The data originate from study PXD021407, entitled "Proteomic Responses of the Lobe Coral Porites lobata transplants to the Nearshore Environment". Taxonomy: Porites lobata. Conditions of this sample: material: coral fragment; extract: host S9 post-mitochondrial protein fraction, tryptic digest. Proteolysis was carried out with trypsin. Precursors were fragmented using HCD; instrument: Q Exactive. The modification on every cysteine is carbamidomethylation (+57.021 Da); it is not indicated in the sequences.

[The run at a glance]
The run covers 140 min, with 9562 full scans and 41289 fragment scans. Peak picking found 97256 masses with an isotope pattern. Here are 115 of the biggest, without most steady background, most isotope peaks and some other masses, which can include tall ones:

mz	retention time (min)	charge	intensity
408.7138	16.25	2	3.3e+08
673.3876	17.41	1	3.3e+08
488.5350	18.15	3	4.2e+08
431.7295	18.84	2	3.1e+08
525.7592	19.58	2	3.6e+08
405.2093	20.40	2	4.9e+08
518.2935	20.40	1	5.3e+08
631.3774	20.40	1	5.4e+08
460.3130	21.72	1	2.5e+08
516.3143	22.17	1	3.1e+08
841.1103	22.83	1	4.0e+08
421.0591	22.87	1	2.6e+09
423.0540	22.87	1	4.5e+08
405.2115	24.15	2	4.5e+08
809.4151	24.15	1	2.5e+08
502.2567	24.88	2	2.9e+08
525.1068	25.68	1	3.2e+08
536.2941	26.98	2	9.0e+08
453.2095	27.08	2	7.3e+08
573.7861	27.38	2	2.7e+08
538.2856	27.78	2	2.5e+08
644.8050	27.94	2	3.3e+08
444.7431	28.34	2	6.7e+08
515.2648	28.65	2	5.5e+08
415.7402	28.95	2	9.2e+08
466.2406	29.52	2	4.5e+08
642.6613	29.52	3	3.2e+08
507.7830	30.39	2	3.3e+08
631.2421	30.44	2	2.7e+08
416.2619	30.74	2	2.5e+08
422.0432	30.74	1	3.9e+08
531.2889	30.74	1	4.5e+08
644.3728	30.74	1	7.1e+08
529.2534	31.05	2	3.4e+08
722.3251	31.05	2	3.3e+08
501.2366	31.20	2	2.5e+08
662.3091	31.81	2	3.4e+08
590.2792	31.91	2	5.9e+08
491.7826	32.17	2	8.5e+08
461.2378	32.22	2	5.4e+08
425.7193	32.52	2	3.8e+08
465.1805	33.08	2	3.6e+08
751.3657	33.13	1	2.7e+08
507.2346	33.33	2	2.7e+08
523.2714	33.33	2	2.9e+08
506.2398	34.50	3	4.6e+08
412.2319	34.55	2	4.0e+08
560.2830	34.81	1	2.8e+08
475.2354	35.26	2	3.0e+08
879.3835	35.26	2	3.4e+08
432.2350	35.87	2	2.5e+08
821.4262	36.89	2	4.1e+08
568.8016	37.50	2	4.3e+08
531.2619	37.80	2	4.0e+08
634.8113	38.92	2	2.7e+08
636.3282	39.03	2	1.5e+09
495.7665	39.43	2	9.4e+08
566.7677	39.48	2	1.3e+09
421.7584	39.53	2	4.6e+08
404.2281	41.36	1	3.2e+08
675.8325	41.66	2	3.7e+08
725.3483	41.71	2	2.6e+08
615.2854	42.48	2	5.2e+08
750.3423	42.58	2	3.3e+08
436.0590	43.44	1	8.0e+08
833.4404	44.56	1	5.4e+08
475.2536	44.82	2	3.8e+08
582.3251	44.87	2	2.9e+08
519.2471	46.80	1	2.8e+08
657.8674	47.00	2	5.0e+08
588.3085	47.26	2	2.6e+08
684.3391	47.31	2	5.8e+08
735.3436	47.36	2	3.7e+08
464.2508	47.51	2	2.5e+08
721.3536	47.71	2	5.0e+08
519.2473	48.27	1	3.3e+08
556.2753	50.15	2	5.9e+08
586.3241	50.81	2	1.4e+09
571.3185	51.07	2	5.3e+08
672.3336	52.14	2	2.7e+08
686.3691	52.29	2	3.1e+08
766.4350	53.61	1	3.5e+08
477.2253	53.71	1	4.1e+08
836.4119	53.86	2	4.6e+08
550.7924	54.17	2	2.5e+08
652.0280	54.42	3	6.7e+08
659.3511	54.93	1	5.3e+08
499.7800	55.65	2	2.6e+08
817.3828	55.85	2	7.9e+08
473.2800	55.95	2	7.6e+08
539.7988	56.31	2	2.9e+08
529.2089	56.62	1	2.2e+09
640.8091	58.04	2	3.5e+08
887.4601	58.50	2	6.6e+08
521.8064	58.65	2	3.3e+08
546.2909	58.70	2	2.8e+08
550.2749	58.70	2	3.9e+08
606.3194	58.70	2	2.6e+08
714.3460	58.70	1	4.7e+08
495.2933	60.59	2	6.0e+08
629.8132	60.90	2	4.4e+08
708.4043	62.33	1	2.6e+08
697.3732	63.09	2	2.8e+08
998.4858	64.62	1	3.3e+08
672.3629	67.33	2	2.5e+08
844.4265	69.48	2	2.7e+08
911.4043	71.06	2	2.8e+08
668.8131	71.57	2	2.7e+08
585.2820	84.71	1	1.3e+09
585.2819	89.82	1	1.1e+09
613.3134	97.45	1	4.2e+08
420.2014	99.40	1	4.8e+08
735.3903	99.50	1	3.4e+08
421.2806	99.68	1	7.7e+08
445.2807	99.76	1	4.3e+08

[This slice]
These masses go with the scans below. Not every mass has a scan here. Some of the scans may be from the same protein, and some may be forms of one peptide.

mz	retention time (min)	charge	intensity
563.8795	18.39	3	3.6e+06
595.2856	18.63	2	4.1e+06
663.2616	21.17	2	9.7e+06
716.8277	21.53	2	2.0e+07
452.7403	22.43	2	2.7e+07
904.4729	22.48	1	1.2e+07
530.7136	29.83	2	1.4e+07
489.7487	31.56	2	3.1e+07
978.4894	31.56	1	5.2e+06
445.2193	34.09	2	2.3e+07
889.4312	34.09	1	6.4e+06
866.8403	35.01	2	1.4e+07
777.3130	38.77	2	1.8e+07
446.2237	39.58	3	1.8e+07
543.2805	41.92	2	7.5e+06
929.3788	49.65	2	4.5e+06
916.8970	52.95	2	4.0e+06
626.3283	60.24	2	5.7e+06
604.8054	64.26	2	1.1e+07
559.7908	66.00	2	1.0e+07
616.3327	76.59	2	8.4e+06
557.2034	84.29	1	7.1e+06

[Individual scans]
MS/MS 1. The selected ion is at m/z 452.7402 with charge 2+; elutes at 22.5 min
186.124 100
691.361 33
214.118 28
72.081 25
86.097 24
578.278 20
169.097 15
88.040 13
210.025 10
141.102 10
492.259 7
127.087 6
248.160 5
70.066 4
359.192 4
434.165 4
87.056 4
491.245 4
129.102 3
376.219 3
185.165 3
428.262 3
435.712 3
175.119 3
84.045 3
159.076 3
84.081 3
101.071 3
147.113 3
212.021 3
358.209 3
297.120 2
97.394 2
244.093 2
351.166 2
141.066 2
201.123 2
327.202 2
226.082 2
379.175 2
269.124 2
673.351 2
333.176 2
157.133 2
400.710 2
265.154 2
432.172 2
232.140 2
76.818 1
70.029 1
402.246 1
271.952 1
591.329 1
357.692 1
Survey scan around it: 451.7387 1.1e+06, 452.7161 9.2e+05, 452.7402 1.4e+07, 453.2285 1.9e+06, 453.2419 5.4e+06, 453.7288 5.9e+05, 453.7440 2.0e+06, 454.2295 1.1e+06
Peaks accounted for: 147.113 y1 +K, 248.160 y2 +T, 376.219 y3 +Q, 491.245 y4 +D, 578.278 y5 +S, 691.361 y6 +I, 214.118 b2 +NV, 327.202 b3 +I, 129.102 y1-H2O, 358.209 y3-H2O, 359.192 y3-NH3, 673.351 y6-H2O, 87.056 a1, 186.124 a2, 201.123 internal-IS, 244.093 internal-DQ, 432.172 internal-SDQT, 72.081 Imm-V, 84.045 Imm-Q-NH3, 84.081 Imm-K-NH3, 86.097 Imm-L/I, 88.040 Imm-D, 101.071 Imm-Q
Potential peptides:
#1 NVISDQTK: high
Protein: Uncharacterized protein (PLOB_00033633, A0ABN8P0M1)

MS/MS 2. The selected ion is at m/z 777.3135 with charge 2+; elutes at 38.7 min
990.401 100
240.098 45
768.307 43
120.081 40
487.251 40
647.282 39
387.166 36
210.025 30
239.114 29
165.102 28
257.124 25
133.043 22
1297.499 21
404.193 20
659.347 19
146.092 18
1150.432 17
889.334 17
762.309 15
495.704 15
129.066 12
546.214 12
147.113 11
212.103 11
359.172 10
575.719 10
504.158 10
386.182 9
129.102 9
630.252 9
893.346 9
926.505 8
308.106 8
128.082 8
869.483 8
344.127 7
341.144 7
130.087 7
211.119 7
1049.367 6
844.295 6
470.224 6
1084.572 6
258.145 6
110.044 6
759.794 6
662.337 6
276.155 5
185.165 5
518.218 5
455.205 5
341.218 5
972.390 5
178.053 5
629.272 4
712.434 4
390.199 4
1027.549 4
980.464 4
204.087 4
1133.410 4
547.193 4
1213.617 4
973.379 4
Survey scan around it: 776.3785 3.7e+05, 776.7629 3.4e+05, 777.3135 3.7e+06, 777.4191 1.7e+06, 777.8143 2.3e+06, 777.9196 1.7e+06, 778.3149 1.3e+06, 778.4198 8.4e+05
Peaks accounted for: 147.113 y1 +K, 276.155 y2 +E, 390.199 y3 +N, 487.251 y4 +P, 647.282 y5 +C, 762.309 y6 +D, 893.346 y7 +M, 990.401 y8 +P, 495.704 y8²⁺, 1150.432 y9 +C, 575.719 y9²⁺, 1297.499 y10 +F, 257.124 b2 +QQ, 404.193 b3 +F, 129.102 y1-H2O, 130.087 y1-NH3, 258.145 y2-H2O, 470.224 y4-NH3, 629.272 y5-H2O, 630.252 y5-NH3, 972.390 y8-H2O, 973.379 y8-NH3, 1133.410 y9-NH3, 239.114 b2-H2O, 240.098 b2-NH3, 386.182 b3-H2O, 387.166 b3-NH3, 546.214 b4-H2O, 547.193 b4-NH3, 889.334 b7-H2O, 1049.367 b8-H2O, 768.307 parent-H2O²⁺, 212.103 internal-PN, 308.106 internal-FC, 341.144 internal-PNE, 344.127 internal-PMD, 504.158 internal-CPMD, 120.081 Imm-F, 133.043 Imm-C(cam)
Potential peptides:
#1 QQFCPMDCPNEK: high
Protein: Uncharacterized protein (PLOB_00033633, A0ABN8P0M1)

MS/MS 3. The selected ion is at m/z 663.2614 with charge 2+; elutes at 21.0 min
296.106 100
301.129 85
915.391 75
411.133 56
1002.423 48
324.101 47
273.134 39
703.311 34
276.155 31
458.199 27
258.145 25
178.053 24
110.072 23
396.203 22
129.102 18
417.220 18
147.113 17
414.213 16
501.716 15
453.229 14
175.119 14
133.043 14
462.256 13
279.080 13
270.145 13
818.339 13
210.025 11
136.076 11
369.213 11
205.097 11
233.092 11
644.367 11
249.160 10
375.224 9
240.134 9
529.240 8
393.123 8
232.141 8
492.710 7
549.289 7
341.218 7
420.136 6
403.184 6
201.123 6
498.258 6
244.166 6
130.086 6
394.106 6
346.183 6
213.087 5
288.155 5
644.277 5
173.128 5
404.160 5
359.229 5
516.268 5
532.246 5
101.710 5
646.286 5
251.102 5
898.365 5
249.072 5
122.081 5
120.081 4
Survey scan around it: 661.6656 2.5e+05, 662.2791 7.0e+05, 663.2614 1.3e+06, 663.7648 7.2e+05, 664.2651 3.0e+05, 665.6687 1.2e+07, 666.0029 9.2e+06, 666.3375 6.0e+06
Peaks accounted for: 175.119 y1 +R, 232.141 y2 +G, 346.183 y3 +N, 417.220 y4 +A, 532.246 y5 +D, 646.286 y6 +N, 703.311 y7 +G, 818.339 y8 +D, 915.391 y9 +P, 458.199 y9²⁺, 1002.423 y10 +S, 501.716 y10²⁺, 324.101 b2 +CY, 411.133 b3 +S, 898.365 y9-NH3, 492.710 y10-H2O²⁺, 393.123 b3-H2O, 133.043 a1, 296.106 a2, 213.087 internal-PD, 233.092 internal-YS-H2O, 251.102 internal-YS, 136.076 Imm-Y
Potential peptides:
#1 CYSPDGNDANGR: high
Protein: Uncharacterized protein (PLOB_00033633, A0ABN8P0M1)

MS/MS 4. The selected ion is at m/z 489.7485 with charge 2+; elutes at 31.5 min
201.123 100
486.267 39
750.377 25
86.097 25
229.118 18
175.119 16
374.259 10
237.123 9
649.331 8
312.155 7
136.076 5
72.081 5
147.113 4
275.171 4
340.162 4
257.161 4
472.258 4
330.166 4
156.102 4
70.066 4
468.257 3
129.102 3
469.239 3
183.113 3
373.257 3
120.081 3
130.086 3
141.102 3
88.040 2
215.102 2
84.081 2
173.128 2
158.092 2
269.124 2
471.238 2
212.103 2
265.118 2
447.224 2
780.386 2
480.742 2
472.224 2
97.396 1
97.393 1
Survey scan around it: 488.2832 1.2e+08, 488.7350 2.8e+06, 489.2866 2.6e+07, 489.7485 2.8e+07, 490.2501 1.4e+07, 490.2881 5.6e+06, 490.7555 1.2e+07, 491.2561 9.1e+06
Peaks accounted for: 147.113 y1 +K, 275.171 y3 +GA, 486.267 y5 +PN, 649.331 y6 +Y, 750.377 y7 +T, 229.118 b2 +DI, 330.166 b3 +T, 129.102 y1-H2O, 130.086 y1-NH3, 257.161 y3-H2O, 469.239 y5-NH3, 312.155 b3-H2O, 88.040 a1, 201.123 a2, 480.742 parent-H2O²⁺, 212.103 internal-PN, 237.123 internal-TY-CO, 265.118 internal-TY, 269.124 internal-PNG, 340.162 internal-PNGA, 70.066 Imm-P, 84.081 Imm-K-NH3, 86.097 Imm-L/I, 136.076 Imm-Y
Potential peptides:
#1 DITYPNGAK: high
Protein: Uncharacterized protein (PLOB_00033633, A0ABN8P0M1)

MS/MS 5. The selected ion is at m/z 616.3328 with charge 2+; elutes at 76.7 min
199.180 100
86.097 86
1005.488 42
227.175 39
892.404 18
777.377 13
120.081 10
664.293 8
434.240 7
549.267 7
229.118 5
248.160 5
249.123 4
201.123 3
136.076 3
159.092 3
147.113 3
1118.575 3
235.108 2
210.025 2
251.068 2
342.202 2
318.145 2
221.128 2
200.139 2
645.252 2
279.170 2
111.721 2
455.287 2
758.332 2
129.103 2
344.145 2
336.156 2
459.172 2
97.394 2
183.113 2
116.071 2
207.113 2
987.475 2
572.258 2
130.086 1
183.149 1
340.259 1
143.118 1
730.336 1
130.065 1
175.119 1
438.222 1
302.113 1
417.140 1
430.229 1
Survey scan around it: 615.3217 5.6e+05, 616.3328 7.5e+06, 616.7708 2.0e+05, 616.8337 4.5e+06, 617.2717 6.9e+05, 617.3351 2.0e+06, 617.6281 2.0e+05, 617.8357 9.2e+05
Peaks accounted for: 147.113 y1 +K, 248.160 y2 +T, 434.240 y3 +W, 549.267 y4 +D, 664.293 y5 +D, 777.377 y6 +I, 892.404 y7 +D, 1005.488 y8 +L, 1118.575 y9 +I, 227.175 b2 +LI, 340.259 b3 +L, 455.287 b4 +D, 129.103 y1-H2O, 130.086 y1-NH3, 987.475 y8-H2O, 199.180 a2, 201.123 internal-LD-CO, 229.118 internal-LD, 302.113 internal-DW, 342.202 internal-ILD, 344.145 internal-DID, 417.140 internal-DDW, 459.172 internal-DIDD, 86.097 Imm-L/I, 159.092 Imm-W
Potential peptides:
#1 LILDIDDWTK: high
Protein: Uncharacterized protein (PLOB_00033633, A0ABN8P0M1)

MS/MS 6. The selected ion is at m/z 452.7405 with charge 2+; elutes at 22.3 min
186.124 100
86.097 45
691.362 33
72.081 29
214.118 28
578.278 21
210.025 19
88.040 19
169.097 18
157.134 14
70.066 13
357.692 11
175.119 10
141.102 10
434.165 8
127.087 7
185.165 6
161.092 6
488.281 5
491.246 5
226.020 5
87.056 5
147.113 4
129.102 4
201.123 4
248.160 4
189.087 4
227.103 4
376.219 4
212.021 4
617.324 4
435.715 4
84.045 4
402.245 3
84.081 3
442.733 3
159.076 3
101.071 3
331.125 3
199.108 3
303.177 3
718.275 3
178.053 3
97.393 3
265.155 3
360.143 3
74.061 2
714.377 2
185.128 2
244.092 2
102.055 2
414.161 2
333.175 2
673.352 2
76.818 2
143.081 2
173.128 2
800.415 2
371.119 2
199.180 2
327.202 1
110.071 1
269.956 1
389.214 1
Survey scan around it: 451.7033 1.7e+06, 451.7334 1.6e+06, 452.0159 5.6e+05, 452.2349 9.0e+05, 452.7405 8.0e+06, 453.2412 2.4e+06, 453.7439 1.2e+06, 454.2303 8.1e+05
The same precursor as scan 1 and at about the same time. Recurring here: scan 1's b2, b3, y1, y2, y3, y4, y5 and y6.
Peaks accounted for: 147.113 y1 +K, 248.160 y2 +T, 376.219 y3 +Q, 491.246 y4 +D, 578.278 y5 +S, 691.362 y6 +I, 214.118 b2 +NV, 327.202 b3 +I, 129.102 y1-H2O, 673.352 y6-H2O, 87.056 a1, 186.124 a2, 173.128 internal-IS-CO, 201.123 internal-IS, 244.092 internal-DQ, 331.125 internal-SDQ, 72.081 Imm-V, 74.061 Imm-T, 84.045 Imm-Q-NH3, 84.081 Imm-K-NH3, 86.097 Imm-L/I, 88.040 Imm-D, 101.071 Imm-Q
Potential peptides:
#1 NVISDQTK: high
Protein: Uncharacterized protein (PLOB_00033633, A0ABN8P0M1)

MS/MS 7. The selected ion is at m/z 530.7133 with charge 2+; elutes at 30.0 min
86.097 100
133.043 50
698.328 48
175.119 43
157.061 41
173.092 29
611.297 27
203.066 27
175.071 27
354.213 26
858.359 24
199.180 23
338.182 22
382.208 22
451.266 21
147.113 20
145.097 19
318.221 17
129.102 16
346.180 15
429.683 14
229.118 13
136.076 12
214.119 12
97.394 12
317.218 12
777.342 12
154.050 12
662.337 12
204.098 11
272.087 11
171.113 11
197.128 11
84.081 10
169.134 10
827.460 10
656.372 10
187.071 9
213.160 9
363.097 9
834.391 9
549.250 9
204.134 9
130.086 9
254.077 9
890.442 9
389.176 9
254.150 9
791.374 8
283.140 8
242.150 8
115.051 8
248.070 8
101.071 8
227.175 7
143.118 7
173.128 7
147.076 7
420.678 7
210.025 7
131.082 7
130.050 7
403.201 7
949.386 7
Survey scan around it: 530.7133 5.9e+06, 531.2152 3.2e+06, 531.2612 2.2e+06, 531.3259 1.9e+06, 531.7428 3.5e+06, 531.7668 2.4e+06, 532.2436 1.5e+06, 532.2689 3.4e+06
Peaks accounted for: 175.119 y1 +R, 338.182 y2 +Y, 451.266 y3 +L, 611.297 y4 +C, 698.328 y5 +S, 858.359 y6 +C, 429.683 y6²⁺, 203.066 b2 +SD, 363.097 b3 +C, 420.678 y6-H2O²⁺, 175.071 a2, 86.097 Imm-L/I, 133.043 Imm-C(cam), 136.076 Imm-Y
Potential peptides:
#1 SDCSCLYR: high
Protein: Uncharacterized protein (PLOB_00033633, A0ABN8P0M1)

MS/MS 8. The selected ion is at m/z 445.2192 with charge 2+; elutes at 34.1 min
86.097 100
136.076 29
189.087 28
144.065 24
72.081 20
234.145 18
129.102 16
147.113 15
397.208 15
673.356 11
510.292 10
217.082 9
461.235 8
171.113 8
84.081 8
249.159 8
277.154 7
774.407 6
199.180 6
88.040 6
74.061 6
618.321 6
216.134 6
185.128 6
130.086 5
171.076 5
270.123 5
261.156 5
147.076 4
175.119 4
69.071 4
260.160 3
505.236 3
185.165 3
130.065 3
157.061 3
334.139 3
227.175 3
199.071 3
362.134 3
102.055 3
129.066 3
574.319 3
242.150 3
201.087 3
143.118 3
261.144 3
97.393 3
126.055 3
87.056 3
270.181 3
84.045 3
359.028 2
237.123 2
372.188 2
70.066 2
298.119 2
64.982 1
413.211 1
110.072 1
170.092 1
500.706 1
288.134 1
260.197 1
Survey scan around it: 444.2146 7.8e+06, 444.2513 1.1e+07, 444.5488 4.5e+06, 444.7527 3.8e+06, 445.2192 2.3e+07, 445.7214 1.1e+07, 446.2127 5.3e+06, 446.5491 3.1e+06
Peaks accounted for: 147.113 y1 +K, 234.145 y2 +S, 397.208 y3 +Y, 510.292 y4 +L, 673.356 y5 +Y, 774.407 y6 +T, 217.082 b2 +DT, 129.102 y1-H2O, 130.086 y1-NH3, 216.134 y2-H2O, 199.071 b2-H2O, 362.134 b3-H2O, 88.040 a1, 189.087 a2, 249.159 internal-YL-CO, 277.154 internal-YL, 74.061 Imm-T, 84.081 Imm-K-NH3, 86.097 Imm-L/I, 136.076 Imm-Y
Potential peptides:
#1 DTYLYSK: high
Protein: Uncharacterized protein (PLOB_00033633, A0ABN8P0M1)

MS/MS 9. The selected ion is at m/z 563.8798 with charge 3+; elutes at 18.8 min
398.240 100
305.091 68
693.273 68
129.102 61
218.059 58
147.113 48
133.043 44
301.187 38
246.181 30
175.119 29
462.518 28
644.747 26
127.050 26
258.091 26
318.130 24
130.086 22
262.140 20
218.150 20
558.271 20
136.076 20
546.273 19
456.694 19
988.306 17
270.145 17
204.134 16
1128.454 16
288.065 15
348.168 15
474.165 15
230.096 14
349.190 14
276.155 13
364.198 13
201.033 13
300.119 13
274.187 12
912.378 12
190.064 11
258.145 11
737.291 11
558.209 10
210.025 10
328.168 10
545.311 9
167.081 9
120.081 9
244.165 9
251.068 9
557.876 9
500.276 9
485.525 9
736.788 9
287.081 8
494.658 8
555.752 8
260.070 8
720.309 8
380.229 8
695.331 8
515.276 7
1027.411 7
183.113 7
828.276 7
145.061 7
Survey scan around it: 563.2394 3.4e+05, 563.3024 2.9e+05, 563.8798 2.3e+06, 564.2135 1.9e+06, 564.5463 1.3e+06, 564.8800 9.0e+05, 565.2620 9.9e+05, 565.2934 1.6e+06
Peaks accounted for: 147.113 y1 +K, 204.134 y2 +G, 301.187 y3 +P, 398.240 y4 +P, 558.271 y5 +C, 695.331 y6 +H, 348.168 y6²⁺, 912.378 y8 +GC, 456.694 y8²⁺, 1027.411 y9 +D, 1128.454 y10 +T, 644.747 y11²⁺ +C, 693.273 y12²⁺ +P, 462.518 y12³⁺, 736.788 y13²⁺ +S, 218.059 b2 +CG, 305.091 b3 +S, 129.102 y1-H2O, 130.086 y1-NH3, 380.229 y4-H2O, 287.081 b3-H2O, 133.043 a1, 190.064 a2, 557.876 parent-H2O³⁺, 558.209 parent-NH3³⁺, 127.050 internal-GS-H2O, 145.061 internal-GS, 230.096 internal-PC-CO, 258.091 internal-PC, 474.165 internal-PCTD, 737.291 y13²⁺ isotope
Potential peptides:
#1 CGSPCTDGCHCPPGK: high
Protein: Uncharacterized protein (PLOB_00033633, A0ABN8P0M1)

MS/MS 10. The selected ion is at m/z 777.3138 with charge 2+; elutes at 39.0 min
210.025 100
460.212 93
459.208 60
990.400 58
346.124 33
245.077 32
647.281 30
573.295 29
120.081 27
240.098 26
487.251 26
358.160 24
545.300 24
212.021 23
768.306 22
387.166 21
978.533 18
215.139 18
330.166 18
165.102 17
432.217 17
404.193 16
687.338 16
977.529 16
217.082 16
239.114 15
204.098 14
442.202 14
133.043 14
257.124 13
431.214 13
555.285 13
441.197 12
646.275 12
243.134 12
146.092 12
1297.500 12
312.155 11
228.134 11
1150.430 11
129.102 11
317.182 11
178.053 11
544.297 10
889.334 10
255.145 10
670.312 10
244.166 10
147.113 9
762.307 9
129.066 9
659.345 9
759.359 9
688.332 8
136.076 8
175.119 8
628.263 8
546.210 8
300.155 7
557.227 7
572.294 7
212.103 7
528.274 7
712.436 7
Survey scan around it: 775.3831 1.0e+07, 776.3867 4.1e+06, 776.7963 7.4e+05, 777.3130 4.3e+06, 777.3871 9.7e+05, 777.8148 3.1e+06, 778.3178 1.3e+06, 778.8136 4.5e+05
The same precursor as scan 2 and at about the same time. Recurring here: that scan's b3, y1, y4, y5, y6, y8, y9 and y10.
Peaks accounted for: 147.113 y1 +K, 487.251 y4 +PNE, 647.281 y5 +C, 762.307 y6 +D, 990.400 y8 +PM, 1150.430 y9 +C, 1297.500 y10 +F, 257.124 b2 +QQ, 404.193 b3 +F, 129.102 y1-H2O, 239.114 b2-H2O, 240.098 b2-NH3, 387.166 b3-NH3, 546.210 b4-H2O, 889.334 b7-H2O, 768.306 parent-H2O²⁺, 120.081 Imm-F, 133.043 Imm-C(cam)
Potential peptides:
#1 QQFCPMDCPNEK: high
Protein: Uncharacterized protein (PLOB_00033633, A0ABN8P0M1)

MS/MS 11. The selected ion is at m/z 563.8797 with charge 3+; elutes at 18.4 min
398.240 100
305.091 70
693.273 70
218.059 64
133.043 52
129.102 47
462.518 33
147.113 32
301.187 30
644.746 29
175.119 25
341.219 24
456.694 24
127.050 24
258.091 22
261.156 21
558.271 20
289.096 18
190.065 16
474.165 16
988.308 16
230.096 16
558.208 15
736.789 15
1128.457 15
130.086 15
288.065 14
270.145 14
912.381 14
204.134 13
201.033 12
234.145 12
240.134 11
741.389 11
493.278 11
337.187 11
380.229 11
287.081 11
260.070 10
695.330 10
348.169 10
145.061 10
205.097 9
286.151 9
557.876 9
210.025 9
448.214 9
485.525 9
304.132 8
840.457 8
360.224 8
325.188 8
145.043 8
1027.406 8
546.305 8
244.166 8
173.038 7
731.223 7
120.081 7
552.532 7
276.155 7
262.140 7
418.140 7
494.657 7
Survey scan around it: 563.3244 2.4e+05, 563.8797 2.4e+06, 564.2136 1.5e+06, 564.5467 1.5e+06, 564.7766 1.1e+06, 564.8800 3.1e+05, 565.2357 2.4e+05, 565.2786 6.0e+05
Same precursor as scan 9 and at about the same time. Shared peaks include scan 9's y8, y8²⁺, y9, y10, y11²⁺, y12²⁺, y12³⁺ and y13²⁺.
Peaks accounted for: 147.113 y1 +K, 204.134 y2 +G, 301.187 y3 +P, 398.240 y4 +P, 558.271 y5 +C, 695.330 y6 +H, 348.169 y6²⁺, 912.381 y8 +GC, 456.694 y8²⁺, 1027.406 y9 +D, 1128.457 y10 +T, 644.746 y11²⁺ +C, 693.273 y12²⁺ +P, 462.518 y12³⁺, 736.789 y13²⁺ +S, 218.059 b2 +CG, 305.091 b3 +S, 129.102 y1-H2O, 130.086 y1-NH3, 380.229 y4-H2O, 287.081 b3-H2O, 133.043 a1, 190.065 a2, 557.876 parent-H2O³⁺, 558.208 parent-NH3³⁺, 127.050 internal-GS-H2O, 145.061 internal-GS, 230.096 internal-PC-CO, 258.091 internal-PC, 474.165 internal-PCTD
Potential peptides:
#1 CGSPCTDGCHCPPGK: high
Protein: Uncharacterized protein (PLOB_00033633, A0ABN8P0M1)

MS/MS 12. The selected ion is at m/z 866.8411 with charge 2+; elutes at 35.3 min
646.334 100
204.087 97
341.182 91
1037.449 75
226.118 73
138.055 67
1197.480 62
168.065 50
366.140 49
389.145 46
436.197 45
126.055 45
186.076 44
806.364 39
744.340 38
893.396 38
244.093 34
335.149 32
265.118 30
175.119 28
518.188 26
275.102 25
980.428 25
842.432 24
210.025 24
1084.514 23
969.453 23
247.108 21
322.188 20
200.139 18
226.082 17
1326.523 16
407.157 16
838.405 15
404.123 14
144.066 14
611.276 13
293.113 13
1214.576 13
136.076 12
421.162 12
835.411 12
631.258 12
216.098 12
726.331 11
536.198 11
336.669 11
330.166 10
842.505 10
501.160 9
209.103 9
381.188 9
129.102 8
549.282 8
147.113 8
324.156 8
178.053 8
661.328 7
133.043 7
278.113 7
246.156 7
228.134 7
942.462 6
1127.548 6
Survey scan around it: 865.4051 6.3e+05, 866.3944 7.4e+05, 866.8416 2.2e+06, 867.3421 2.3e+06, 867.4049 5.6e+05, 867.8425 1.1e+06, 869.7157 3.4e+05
Peaks accounted for: 175.119 y1 +R, 335.149 y2 +C, 436.197 y3 +T, 549.282 y4 +L, 646.334 y5 +P, 806.364 y6 +C, 893.396 y7 +S, 980.428 y8 +S, 1037.449 y9 +G, 1197.480 y10 +C, 1326.523 y11 +E, 293.113 b2 +EY, 407.157 b3 +N, 536.198 b4 +E, 275.102 b2-H2O, 389.145 b3-H2O, 518.188 b4-H2O, 265.118 a2, 404.123 internal-NEC, 133.043 Imm-C(cam), 136.076 Imm-Y
Potential peptides:
#1 EYNECGSSCPLTCR: high
Protein: Uncharacterized protein (PLOB_00033633, A0ABN8P0M1)

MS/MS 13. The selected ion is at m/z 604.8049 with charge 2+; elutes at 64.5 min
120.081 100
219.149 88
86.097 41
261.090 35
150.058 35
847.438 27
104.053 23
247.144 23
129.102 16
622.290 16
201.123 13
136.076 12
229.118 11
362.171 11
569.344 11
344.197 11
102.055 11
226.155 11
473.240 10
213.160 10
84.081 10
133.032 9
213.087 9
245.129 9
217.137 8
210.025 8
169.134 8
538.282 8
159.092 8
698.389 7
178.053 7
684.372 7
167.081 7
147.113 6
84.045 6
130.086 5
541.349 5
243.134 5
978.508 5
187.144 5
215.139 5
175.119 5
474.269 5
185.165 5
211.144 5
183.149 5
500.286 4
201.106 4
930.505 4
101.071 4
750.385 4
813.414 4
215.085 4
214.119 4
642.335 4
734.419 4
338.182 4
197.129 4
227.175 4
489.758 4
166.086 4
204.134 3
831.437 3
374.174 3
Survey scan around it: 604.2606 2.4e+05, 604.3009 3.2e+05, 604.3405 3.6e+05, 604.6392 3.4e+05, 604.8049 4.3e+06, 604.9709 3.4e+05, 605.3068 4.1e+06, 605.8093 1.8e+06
Peaks accounted for: 150.058 y1 +M, 622.290 y5, 750.385 y6 +K, 847.438 y7 +P, 247.144 b2 +FV, 362.171 b3 +D, 684.372 b6 +PKP, 831.437 b7 +F, 930.505 b8 +V, 261.090 y2-H2O, 219.149 a2, 201.123 internal-VE-CO, 213.087 internal-DP, 226.155 internal-PK, 229.118 internal-VE, 245.129 internal-PF, 344.197 internal-PFV, 473.240 internal-PFVE, 569.344 internal-PKPFV, 698.389 internal-PKPFVE, 84.045 Imm-E-H2O, 84.081 Imm-K-NH3, 102.055 Imm-E, 104.053 Imm-M, 120.081 Imm-F
Potential peptides:
#1 FVDPKPFVEM: high
Protein: Uncharacterized protein (PLOB_00033633, A0ABN8P0M1)

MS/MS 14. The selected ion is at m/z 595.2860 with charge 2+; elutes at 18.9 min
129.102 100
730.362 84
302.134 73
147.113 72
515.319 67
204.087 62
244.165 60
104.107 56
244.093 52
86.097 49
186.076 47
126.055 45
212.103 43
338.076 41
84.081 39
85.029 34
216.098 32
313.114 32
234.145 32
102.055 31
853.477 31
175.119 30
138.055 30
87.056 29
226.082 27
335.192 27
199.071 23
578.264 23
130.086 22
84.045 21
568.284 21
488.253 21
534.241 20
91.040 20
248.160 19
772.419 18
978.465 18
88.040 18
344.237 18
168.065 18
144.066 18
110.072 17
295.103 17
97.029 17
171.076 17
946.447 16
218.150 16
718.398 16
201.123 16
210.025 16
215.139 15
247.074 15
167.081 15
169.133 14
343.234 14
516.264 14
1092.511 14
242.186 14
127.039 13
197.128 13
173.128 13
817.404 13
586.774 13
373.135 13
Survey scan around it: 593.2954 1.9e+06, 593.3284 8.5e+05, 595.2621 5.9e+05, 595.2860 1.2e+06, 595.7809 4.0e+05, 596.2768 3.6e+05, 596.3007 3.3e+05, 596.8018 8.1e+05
Peaks accounted for: 147.113 y1 +K, 248.160 y2 +T, 335.192 y3 +S, 978.465 y8, 1092.511 y9 +N, 212.103 b2 +PN, 129.102 y1-H2O, 130.086 y1-NH3, 586.774 parent-NH3²⁺, 84.045 Imm-Q-NH3, 84.081 Imm-K-NH3, 86.097 Imm-L/I, 87.056 Imm-N
Potential peptides:
#1 PNCQNQLSTK: medium
Protein: Uncharacterized protein (PLOB_00033633, A0ABN8P0M1), if the peptide is right

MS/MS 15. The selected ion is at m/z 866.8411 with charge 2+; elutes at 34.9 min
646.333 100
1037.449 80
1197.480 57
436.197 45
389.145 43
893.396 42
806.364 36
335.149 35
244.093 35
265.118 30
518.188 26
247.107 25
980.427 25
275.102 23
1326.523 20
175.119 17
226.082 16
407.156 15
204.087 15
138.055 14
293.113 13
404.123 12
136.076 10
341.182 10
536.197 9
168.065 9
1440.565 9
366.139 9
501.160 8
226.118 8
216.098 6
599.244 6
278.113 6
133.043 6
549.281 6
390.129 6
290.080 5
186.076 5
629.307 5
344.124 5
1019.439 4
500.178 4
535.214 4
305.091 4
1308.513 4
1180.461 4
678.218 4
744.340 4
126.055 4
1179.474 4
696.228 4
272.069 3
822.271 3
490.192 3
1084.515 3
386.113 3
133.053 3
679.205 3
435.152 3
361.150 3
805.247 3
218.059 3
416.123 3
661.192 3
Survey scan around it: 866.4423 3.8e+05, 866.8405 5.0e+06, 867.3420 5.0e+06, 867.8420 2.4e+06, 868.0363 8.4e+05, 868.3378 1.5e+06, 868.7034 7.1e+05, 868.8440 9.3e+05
Same precursor as scan 12 and at about the same time. The peaks in common include scan 12's y4, y5, y6, y7, y8, y9, y10 and y11.
Peaks accounted for: 175.119 y1 +R, 335.149 y2 +C, 436.197 y3 +T, 549.281 y4 +L, 646.333 y5 +P, 806.364 y6 +C, 893.396 y7 +S, 980.427 y8 +S, 1037.449 y9 +G, 1197.480 y10 +C, 599.244 y10²⁺, 1326.523 y11 +E, 1440.565 y12 +N, 293.113 b2 +EY, 407.156 b3 +N, 536.197 b4 +E, 696.228 b5 +C, 629.307 y5-NH3, 1019.439 y9-H2O, 1179.474 y10-H2O, 1180.461 y10-NH3, 1308.513 y11-H2O, 275.102 b2-H2O, 389.145 b3-H2O, 390.129 b3-NH3, 518.188 b4-H2O, 678.218 b5-H2O, 679.205 b5-NH3, 822.271 b7-H2O, 265.118 a2, 216.098 internal-NE-CO, 218.059 internal-CG, 226.082 internal-NE-H2O, 244.093 internal-NE, 272.069 internal-EC-H2O, 278.113 internal-YN, 290.080 internal-EC, 305.091 internal-CGS, 386.113 internal-NEC-H2O, 404.123 internal-NEC, 133.043 Imm-C(cam), 136.076 Imm-Y
Potential peptides:
#1 EYNECGSSCPLTCR: high
Protein: Uncharacterized protein (PLOB_00033633, A0ABN8P0M1)

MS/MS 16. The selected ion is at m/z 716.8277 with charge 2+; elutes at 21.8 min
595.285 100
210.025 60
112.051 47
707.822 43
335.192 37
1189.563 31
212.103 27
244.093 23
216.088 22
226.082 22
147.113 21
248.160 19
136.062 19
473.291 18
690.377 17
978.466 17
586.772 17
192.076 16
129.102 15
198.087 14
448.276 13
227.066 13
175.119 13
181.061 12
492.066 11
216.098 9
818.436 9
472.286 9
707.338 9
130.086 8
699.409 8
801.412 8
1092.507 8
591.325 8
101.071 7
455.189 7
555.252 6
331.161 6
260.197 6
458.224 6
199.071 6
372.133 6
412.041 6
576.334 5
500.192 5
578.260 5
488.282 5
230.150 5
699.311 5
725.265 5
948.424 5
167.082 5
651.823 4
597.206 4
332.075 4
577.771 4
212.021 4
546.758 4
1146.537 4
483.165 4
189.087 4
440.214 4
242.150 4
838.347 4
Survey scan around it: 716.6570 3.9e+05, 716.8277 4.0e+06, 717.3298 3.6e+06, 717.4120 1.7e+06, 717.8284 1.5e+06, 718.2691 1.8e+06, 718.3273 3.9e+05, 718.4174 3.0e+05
Peaks accounted for: 147.113 y1 +K, 248.160 y2 +T, 335.192 y3 +S, 448.276 y4 +L, 576.334 y5 +Q, 690.377 y6 +N, 818.436 y7 +Q, 978.466 y8 +C, 1092.507 y9 +N, 546.758 y9²⁺, 1189.563 y10 +P, 595.285 y10²⁺, 244.093 b2 +QD, 455.189 b4 +PN, 129.102 y1-H2O, 130.086 y1-NH3, 230.150 y2-H2O, 801.412 y7-NH3, 586.772 y10-NH3²⁺, 226.082 b2-H2O, 227.066 b2-NH3, 597.206 b5-H2O, 725.265 b6-H2O, 101.071 a1, 216.098 a2, 707.822 parent-H2O²⁺, 189.087 internal-ST, 212.103 internal-PN, 242.150 internal-QL, 372.133 internal-PNC, 500.192 internal-PNCQ
Potential peptides:
#1 QDPNCQNQLSTK: high
Protein: Uncharacterized protein (PLOB_00033633, A0ABN8P0M1)

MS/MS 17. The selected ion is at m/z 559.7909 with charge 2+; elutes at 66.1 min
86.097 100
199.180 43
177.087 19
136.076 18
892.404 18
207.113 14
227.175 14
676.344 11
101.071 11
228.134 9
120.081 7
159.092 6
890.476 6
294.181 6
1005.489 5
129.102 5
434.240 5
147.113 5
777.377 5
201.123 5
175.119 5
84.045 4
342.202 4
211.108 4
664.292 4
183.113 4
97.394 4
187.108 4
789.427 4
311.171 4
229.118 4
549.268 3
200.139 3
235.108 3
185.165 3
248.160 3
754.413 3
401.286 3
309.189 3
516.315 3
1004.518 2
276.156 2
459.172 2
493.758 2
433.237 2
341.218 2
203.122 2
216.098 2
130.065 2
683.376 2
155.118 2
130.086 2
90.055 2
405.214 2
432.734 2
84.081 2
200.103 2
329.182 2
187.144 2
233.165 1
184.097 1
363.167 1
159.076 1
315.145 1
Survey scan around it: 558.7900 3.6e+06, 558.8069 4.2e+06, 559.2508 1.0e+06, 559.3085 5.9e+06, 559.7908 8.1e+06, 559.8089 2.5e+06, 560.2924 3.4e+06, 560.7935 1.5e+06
Against scan 5, this peptide measures about 113.08 Da lighter. Recurring here: that scan's y1, y2, y3, y4, y5, y6, y7 and y8. Shifted by that mass: that scan's b4 to 342.202 (b3 here).
Peaks accounted for: 147.113 y1 +K, 248.160 y2 +T, 434.240 y3 +W, 549.268 y4 +D, 664.292 y5 +D, 777.377 y6 +I, 892.404 y7 +D, 1005.489 y8 +L, 227.175 b2 +IL, 342.202 b3 +D, 129.102 y1-H2O, 130.086 y1-NH3, 199.180 a2, 201.123 internal-LD-CO, 229.118 internal-LD, 459.172 internal-DIDD, 84.081 Imm-K-NH3, 86.097 Imm-L/I, 159.092 Imm-W
Potential peptides:
#1 ILDIDDWTK: high
Protein: Uncharacterized protein (PLOB_00033633, A0ABN8P0M1)

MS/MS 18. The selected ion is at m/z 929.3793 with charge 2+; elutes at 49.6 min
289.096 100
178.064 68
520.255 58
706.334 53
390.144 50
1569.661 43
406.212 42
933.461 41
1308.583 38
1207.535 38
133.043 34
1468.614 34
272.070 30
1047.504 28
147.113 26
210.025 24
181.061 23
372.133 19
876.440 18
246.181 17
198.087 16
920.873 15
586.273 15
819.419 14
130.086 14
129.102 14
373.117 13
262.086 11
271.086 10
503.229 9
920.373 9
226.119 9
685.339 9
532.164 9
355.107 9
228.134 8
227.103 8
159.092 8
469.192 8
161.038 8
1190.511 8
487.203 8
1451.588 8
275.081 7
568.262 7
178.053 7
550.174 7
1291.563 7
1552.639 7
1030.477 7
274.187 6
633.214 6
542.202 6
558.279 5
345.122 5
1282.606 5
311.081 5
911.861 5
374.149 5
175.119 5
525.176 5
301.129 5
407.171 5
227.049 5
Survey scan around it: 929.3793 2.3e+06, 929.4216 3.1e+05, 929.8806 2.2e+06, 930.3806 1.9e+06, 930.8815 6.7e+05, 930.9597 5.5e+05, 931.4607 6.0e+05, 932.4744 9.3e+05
Peaks accounted for: 147.113 y1 +K, 246.181 y2 +V, 406.212 y3 +C, 520.255 y4 +N, 706.334 y5 +W, 819.419 y6 +L, 876.440 y7 +G, 933.461 y8 +G, 1047.504 y9 +N, 1207.535 y10 +C, 1308.583 y11 +T, 1468.614 y12 +C, 1569.661 y13 +T, 289.096 b2 +CQ, 390.144 b3 +T, 550.174 b4 +C, 129.102 y1-H2O, 130.086 y1-NH3, 503.229 y4-NH3, 1030.477 y9-NH3, 1190.511 y10-NH3, 1291.563 y11-NH3, 1451.588 y12-NH3, 1552.639 y13-NH3, 271.086 b2-H2O, 272.070 b2-NH3, 372.133 b3-H2O, 373.117 b3-NH3, 532.164 b4-H2O, 633.214 b5-H2O, 133.043 a1, 920.373 parent-H2O²⁺, 920.873 parent-NH3²⁺, 228.134 internal-GGL, 262.086 internal-TC, 275.081 internal-CN, 301.129 internal-WN, 374.149 internal-NCV, 159.092 Imm-W
Potential peptides:
#1 CQTCTCNGGLWNCVK: high
Protein: Uncharacterized protein (PLOB_00033633, A0ABN8P0M1)

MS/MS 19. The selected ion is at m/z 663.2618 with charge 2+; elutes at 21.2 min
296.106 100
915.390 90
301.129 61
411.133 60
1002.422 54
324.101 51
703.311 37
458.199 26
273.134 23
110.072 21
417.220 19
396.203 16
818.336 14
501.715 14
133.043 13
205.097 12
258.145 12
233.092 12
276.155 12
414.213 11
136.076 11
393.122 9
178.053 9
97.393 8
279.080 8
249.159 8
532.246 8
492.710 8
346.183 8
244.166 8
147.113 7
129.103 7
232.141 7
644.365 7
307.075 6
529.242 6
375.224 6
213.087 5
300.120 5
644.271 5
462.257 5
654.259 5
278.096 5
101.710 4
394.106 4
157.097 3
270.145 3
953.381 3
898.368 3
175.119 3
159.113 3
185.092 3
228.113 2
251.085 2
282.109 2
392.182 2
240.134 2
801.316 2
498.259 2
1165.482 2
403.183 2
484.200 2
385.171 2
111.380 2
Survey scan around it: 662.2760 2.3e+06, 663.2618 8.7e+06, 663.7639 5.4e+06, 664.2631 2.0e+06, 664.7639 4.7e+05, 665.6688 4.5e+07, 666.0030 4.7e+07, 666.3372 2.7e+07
The same precursor as scan 3 and at about the same time. The peaks in common include scan 3's y4, y5, y7, y8, y9, y9²⁺, y10 and y10²⁺.
Peaks accounted for: 175.119 y1 +R, 232.141 y2 +G, 346.183 y3 +N, 417.220 y4 +A, 532.246 y5 +D, 703.311 y7 +GN, 818.336 y8 +D, 915.390 y9 +P, 458.199 y9²⁺, 1002.422 y10 +S, 501.715 y10²⁺, 1165.482 y11 +Y, 324.101 b2 +CY, 411.133 b3 +S, 801.316 y8-NH3, 898.368 y9-NH3, 492.710 y10-H2O²⁺, 393.122 b3-H2O, 133.043 a1, 296.106 a2, 654.259 parent-H2O²⁺, 157.097 internal-SP-CO, 185.092 internal-SP, 213.087 internal-PD, 282.109 internal-SPD-H2O, 300.120 internal-SPD, 136.076 Imm-Y
Potential peptides:
#1 CYSPDGNDANGR: high
Protein: Uncharacterized protein (PLOB_00033633, A0ABN8P0M1)

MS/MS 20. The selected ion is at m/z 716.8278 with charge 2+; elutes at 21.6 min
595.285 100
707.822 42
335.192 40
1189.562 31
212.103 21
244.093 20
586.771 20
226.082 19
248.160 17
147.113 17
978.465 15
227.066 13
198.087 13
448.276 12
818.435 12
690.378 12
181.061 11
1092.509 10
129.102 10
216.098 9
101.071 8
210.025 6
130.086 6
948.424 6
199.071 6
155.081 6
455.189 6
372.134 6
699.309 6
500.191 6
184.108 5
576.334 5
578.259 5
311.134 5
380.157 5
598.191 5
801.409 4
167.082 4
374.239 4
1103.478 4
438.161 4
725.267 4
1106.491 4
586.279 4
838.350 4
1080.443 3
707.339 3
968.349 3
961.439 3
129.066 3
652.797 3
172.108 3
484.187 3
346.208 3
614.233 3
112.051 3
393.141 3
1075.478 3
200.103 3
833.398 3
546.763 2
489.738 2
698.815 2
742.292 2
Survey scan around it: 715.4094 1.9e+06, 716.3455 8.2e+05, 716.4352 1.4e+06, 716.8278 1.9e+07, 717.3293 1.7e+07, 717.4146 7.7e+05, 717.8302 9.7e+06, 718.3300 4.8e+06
Same precursor as scan 16 and at about the same time. The peaks in common include that scan's y5, y6, y7, y8, y9, y9²⁺, y10 and y10²⁺.
Peaks accounted for: 147.113 y1 +K, 248.160 y2 +T, 335.192 y3 +S, 448.276 y4 +L, 576.334 y5 +Q, 690.378 y6 +N, 818.435 y7 +Q, 978.465 y8 +C, 489.738 y8²⁺, 1092.509 y9 +N, 546.763 y9²⁺, 1189.562 y10 +P, 595.285 y10²⁺, 652.797 y11²⁺ +D, 244.093 b2 +QD, 455.189 b4 +PN, 129.102 y1-H2O, 130.086 y1-NH3, 801.409 y7-NH3, 961.439 y8-NH3, 1075.478 y9-NH3, 586.279 y10-H2O²⁺, 586.771 y10-NH3²⁺, 226.082 b2-H2O, 227.066 b2-NH3, 438.161 b4-NH3, 598.191 b5-NH3, 725.267 b6-H2O, 968.349 b8-NH3, 1080.443 b9-H2O, 101.071 a1, 216.098 a2, 707.822 parent-H2O²⁺, 184.108 internal-PN-CO, 212.103 internal-PN, 372.134 internal-PNC, 500.191 internal-PNCQ, 614.233 internal-PNCQN, 742.292 internal-PNCQNQ
Potential peptides:
#1 QDPNCQNQLSTK: high
Protein: Uncharacterized protein (PLOB_00033633, A0ABN8P0M1)
Probable second peptide in the scan: QAQSADDSAADAGVK (2+, m/z 717.33): 200.103 b2, 374.239 y4, 833.398 y9, 948.424 y10, 1106.491 y12

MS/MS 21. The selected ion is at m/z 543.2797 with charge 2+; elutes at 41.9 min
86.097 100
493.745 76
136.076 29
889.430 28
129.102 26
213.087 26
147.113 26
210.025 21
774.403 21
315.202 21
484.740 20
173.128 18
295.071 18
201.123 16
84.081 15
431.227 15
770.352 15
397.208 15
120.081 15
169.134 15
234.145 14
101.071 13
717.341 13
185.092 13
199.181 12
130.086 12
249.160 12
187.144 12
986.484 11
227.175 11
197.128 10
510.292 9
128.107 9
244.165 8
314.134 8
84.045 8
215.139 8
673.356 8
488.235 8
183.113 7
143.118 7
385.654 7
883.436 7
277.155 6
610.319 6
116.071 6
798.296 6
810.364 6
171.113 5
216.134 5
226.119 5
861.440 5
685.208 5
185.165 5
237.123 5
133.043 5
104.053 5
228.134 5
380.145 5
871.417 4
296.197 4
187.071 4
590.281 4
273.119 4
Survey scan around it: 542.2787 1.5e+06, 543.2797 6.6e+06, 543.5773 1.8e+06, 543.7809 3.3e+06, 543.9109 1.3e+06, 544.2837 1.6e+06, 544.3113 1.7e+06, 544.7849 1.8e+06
Relative to scan 8, the neutral mass is about 196.12 Da heavier. Shared peaks include that scan's y1, y2, y3, y4, y5 and y6.
Peaks accounted for: 147.113 y1 +K, 234.145 y2 +S, 397.208 y3 +Y, 510.292 y4 +L, 673.356 y5 +Y, 774.403 y6 +T, 889.430 y7 +D, 986.484 y8 +P, 493.745 y8²⁺, 197.128 b2 +VP, 129.102 y1-H2O, 130.086 y1-NH3, 216.134 y2-H2O, 871.417 y7-H2O, 484.740 y8-H2O²⁺, 169.134 a2, 185.092 internal-PD-CO, 213.087 internal-PD, 249.160 internal-YL-CO, 277.155 internal-YL, 314.134 internal-PDT, 380.145 internal-DTY, 590.281 internal-PDTYL, 84.081 Imm-K-NH3, 86.097 Imm-L/I, 136.076 Imm-Y
Potential peptides:
#1 VPDTYLYSK: high
Protein: Uncharacterized protein (PLOB_00033633, A0ABN8P0M1)

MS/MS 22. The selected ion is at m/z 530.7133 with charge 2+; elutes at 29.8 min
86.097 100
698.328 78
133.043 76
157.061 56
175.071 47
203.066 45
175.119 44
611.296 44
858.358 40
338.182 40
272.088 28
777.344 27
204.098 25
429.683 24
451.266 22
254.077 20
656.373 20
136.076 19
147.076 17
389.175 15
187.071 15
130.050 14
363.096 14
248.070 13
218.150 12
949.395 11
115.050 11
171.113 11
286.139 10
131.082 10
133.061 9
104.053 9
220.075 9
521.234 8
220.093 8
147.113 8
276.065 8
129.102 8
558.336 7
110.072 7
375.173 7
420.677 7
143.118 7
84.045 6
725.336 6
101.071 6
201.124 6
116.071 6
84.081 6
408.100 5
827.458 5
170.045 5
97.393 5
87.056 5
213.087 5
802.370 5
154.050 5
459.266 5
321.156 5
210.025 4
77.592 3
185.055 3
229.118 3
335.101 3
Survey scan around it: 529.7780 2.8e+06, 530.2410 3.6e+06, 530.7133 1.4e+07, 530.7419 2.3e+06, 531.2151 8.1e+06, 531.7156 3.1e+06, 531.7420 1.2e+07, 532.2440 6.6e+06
Same precursor as scan 7 and at about the same time. Shared peaks include scan 7's b3, y1, y2, y3, y4, y5, y6 and y6²⁺.
Peaks accounted for: 175.119 y1 +R, 338.182 y2 +Y, 451.266 y3 +L, 611.296 y4 +C, 698.328 y5 +S, 858.358 y6 +C, 429.683 y6²⁺, 203.066 b2 +SD, 363.096 b3 +C, 321.156 y2-NH3, 420.677 y6-H2O²⁺, 185.055 b2-H2O, 175.071 a2, 335.101 a3, 220.075 internal-CS-CO, 248.070 internal-CS, 276.065 internal-DC, 408.100 internal-CSC, 86.097 Imm-L/I, 133.043 Imm-C(cam), 136.076 Imm-Y
Potential peptides:
#1 SDCSCLYR: high
Protein: Uncharacterized protein (PLOB_00033633, A0ABN8P0M1)

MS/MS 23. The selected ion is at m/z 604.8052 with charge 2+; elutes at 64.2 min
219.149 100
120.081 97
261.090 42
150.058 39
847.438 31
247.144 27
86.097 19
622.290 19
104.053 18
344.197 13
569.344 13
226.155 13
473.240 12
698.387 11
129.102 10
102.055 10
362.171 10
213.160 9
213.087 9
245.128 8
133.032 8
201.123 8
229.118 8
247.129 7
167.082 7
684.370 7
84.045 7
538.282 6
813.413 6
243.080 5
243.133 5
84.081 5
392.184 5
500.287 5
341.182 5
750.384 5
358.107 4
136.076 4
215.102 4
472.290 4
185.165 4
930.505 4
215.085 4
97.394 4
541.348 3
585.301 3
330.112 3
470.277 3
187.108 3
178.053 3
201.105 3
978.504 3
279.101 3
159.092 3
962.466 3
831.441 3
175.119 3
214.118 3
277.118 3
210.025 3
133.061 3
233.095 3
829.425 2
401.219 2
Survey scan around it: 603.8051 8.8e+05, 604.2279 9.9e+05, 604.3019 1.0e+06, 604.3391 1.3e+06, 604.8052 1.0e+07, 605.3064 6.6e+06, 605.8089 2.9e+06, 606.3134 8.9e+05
Same precursor as scan 13 and at about the same time. Shared peaks include scan 13's b3, b6, b7, b8, y1, y5, y6 and y7.
Peaks accounted for: 150.058 y1 +M, 279.101 y2 +E, 622.290 y5 +PFV, 750.384 y6 +K, 847.438 y7 +P, 962.466 y8 +D, 247.144 b2 +FV, 362.171 b3 +D, 684.370 b6 +PKP, 831.441 b7 +F, 930.505 b8 +V, 261.090 y2-H2O, 829.425 y7-H2O, 219.149 a2, 187.108 internal-VD-CO, 201.123 internal-VE-CO, 213.087 internal-DP, 215.102 internal-VD, 226.155 internal-PK, 229.118 internal-VE, 245.128 internal-PF, 341.182 internal-DPK, 344.197 internal-PFV, 470.277 internal-PKPF, 472.290 internal-KPFV, 473.240 internal-PFVE, 569.344 internal-PKPFV, 698.387 internal-PKPFVE, 84.045 Imm-E-H2O, 84.081 Imm-K-NH3, 102.055 Imm-E, 104.053 Imm-M, 120.081 Imm-F
Potential peptides:
#1 FVDPKPFVEM: high
Protein: Uncharacterized protein (PLOB_00033633, A0ABN8P0M1)

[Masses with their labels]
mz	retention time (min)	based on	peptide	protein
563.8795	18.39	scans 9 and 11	CGSPCTDGCHCPPGK	Uncharacterized protein (A0ABN8P0M1)
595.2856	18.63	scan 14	PNCQNQLSTK (uncertain)	Uncharacterized protein (A0ABN8P0M1), if the peptide is right
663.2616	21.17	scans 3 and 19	CYSPDGNDANGR	Uncharacterized protein (A0ABN8P0M1)
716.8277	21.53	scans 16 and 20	QDPNCQNQLSTK	Uncharacterized protein (A0ABN8P0M1)
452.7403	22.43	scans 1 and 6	NVISDQTK	Uncharacterized protein (A0ABN8P0M1)
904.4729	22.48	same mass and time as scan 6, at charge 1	NVISDQTK	Uncharacterized protein (A0ABN8P0M1)
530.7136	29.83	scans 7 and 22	SDCSCLYR	Uncharacterized protein (A0ABN8P0M1)
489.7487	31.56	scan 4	DITYPNGAK	Uncharacterized protein (A0ABN8P0M1)
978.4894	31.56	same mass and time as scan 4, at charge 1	DITYPNGAK	Uncharacterized protein (A0ABN8P0M1)
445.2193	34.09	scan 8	DTYLYSK	Uncharacterized protein (A0ABN8P0M1)
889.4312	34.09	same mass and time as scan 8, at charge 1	DTYLYSK	Uncharacterized protein (A0ABN8P0M1)
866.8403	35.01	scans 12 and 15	EYNECGSSCPLTCR	Uncharacterized protein (A0ABN8P0M1)
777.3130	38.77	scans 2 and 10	QQFCPMDCPNEK	Uncharacterized protein (A0ABN8P0M1)
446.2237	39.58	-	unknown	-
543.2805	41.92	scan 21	VPDTYLYSK	Uncharacterized protein (A0ABN8P0M1)
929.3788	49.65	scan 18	CQTCTCNGGLWNCVK	Uncharacterized protein (A0ABN8P0M1)
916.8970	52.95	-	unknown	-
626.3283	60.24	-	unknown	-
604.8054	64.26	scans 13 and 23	FVDPKPFVEM	Uncharacterized protein (A0ABN8P0M1)
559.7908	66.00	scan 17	ILDIDDWTK	Uncharacterized protein (A0ABN8P0M1)
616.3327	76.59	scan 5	LILDIDDWTK	Uncharacterized protein (A0ABN8P0M1)
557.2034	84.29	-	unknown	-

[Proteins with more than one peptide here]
- Scans 1, 2, 3, 4, 5, 6, 7, 8, 9, 10, 11, 12, 13, 15, 16, 17, 18, 19, 20, 21, 22 and 23: 14 peptides of Uncharacterized protein (PLOB_00033633, A0ABN8P0M1). These scans cover residues 520-528, 572-583, 586-597, 618-627, 667-715, 726-742, 747-761 and 840-849 of its 3130 residues. Scan 14 may belong here too.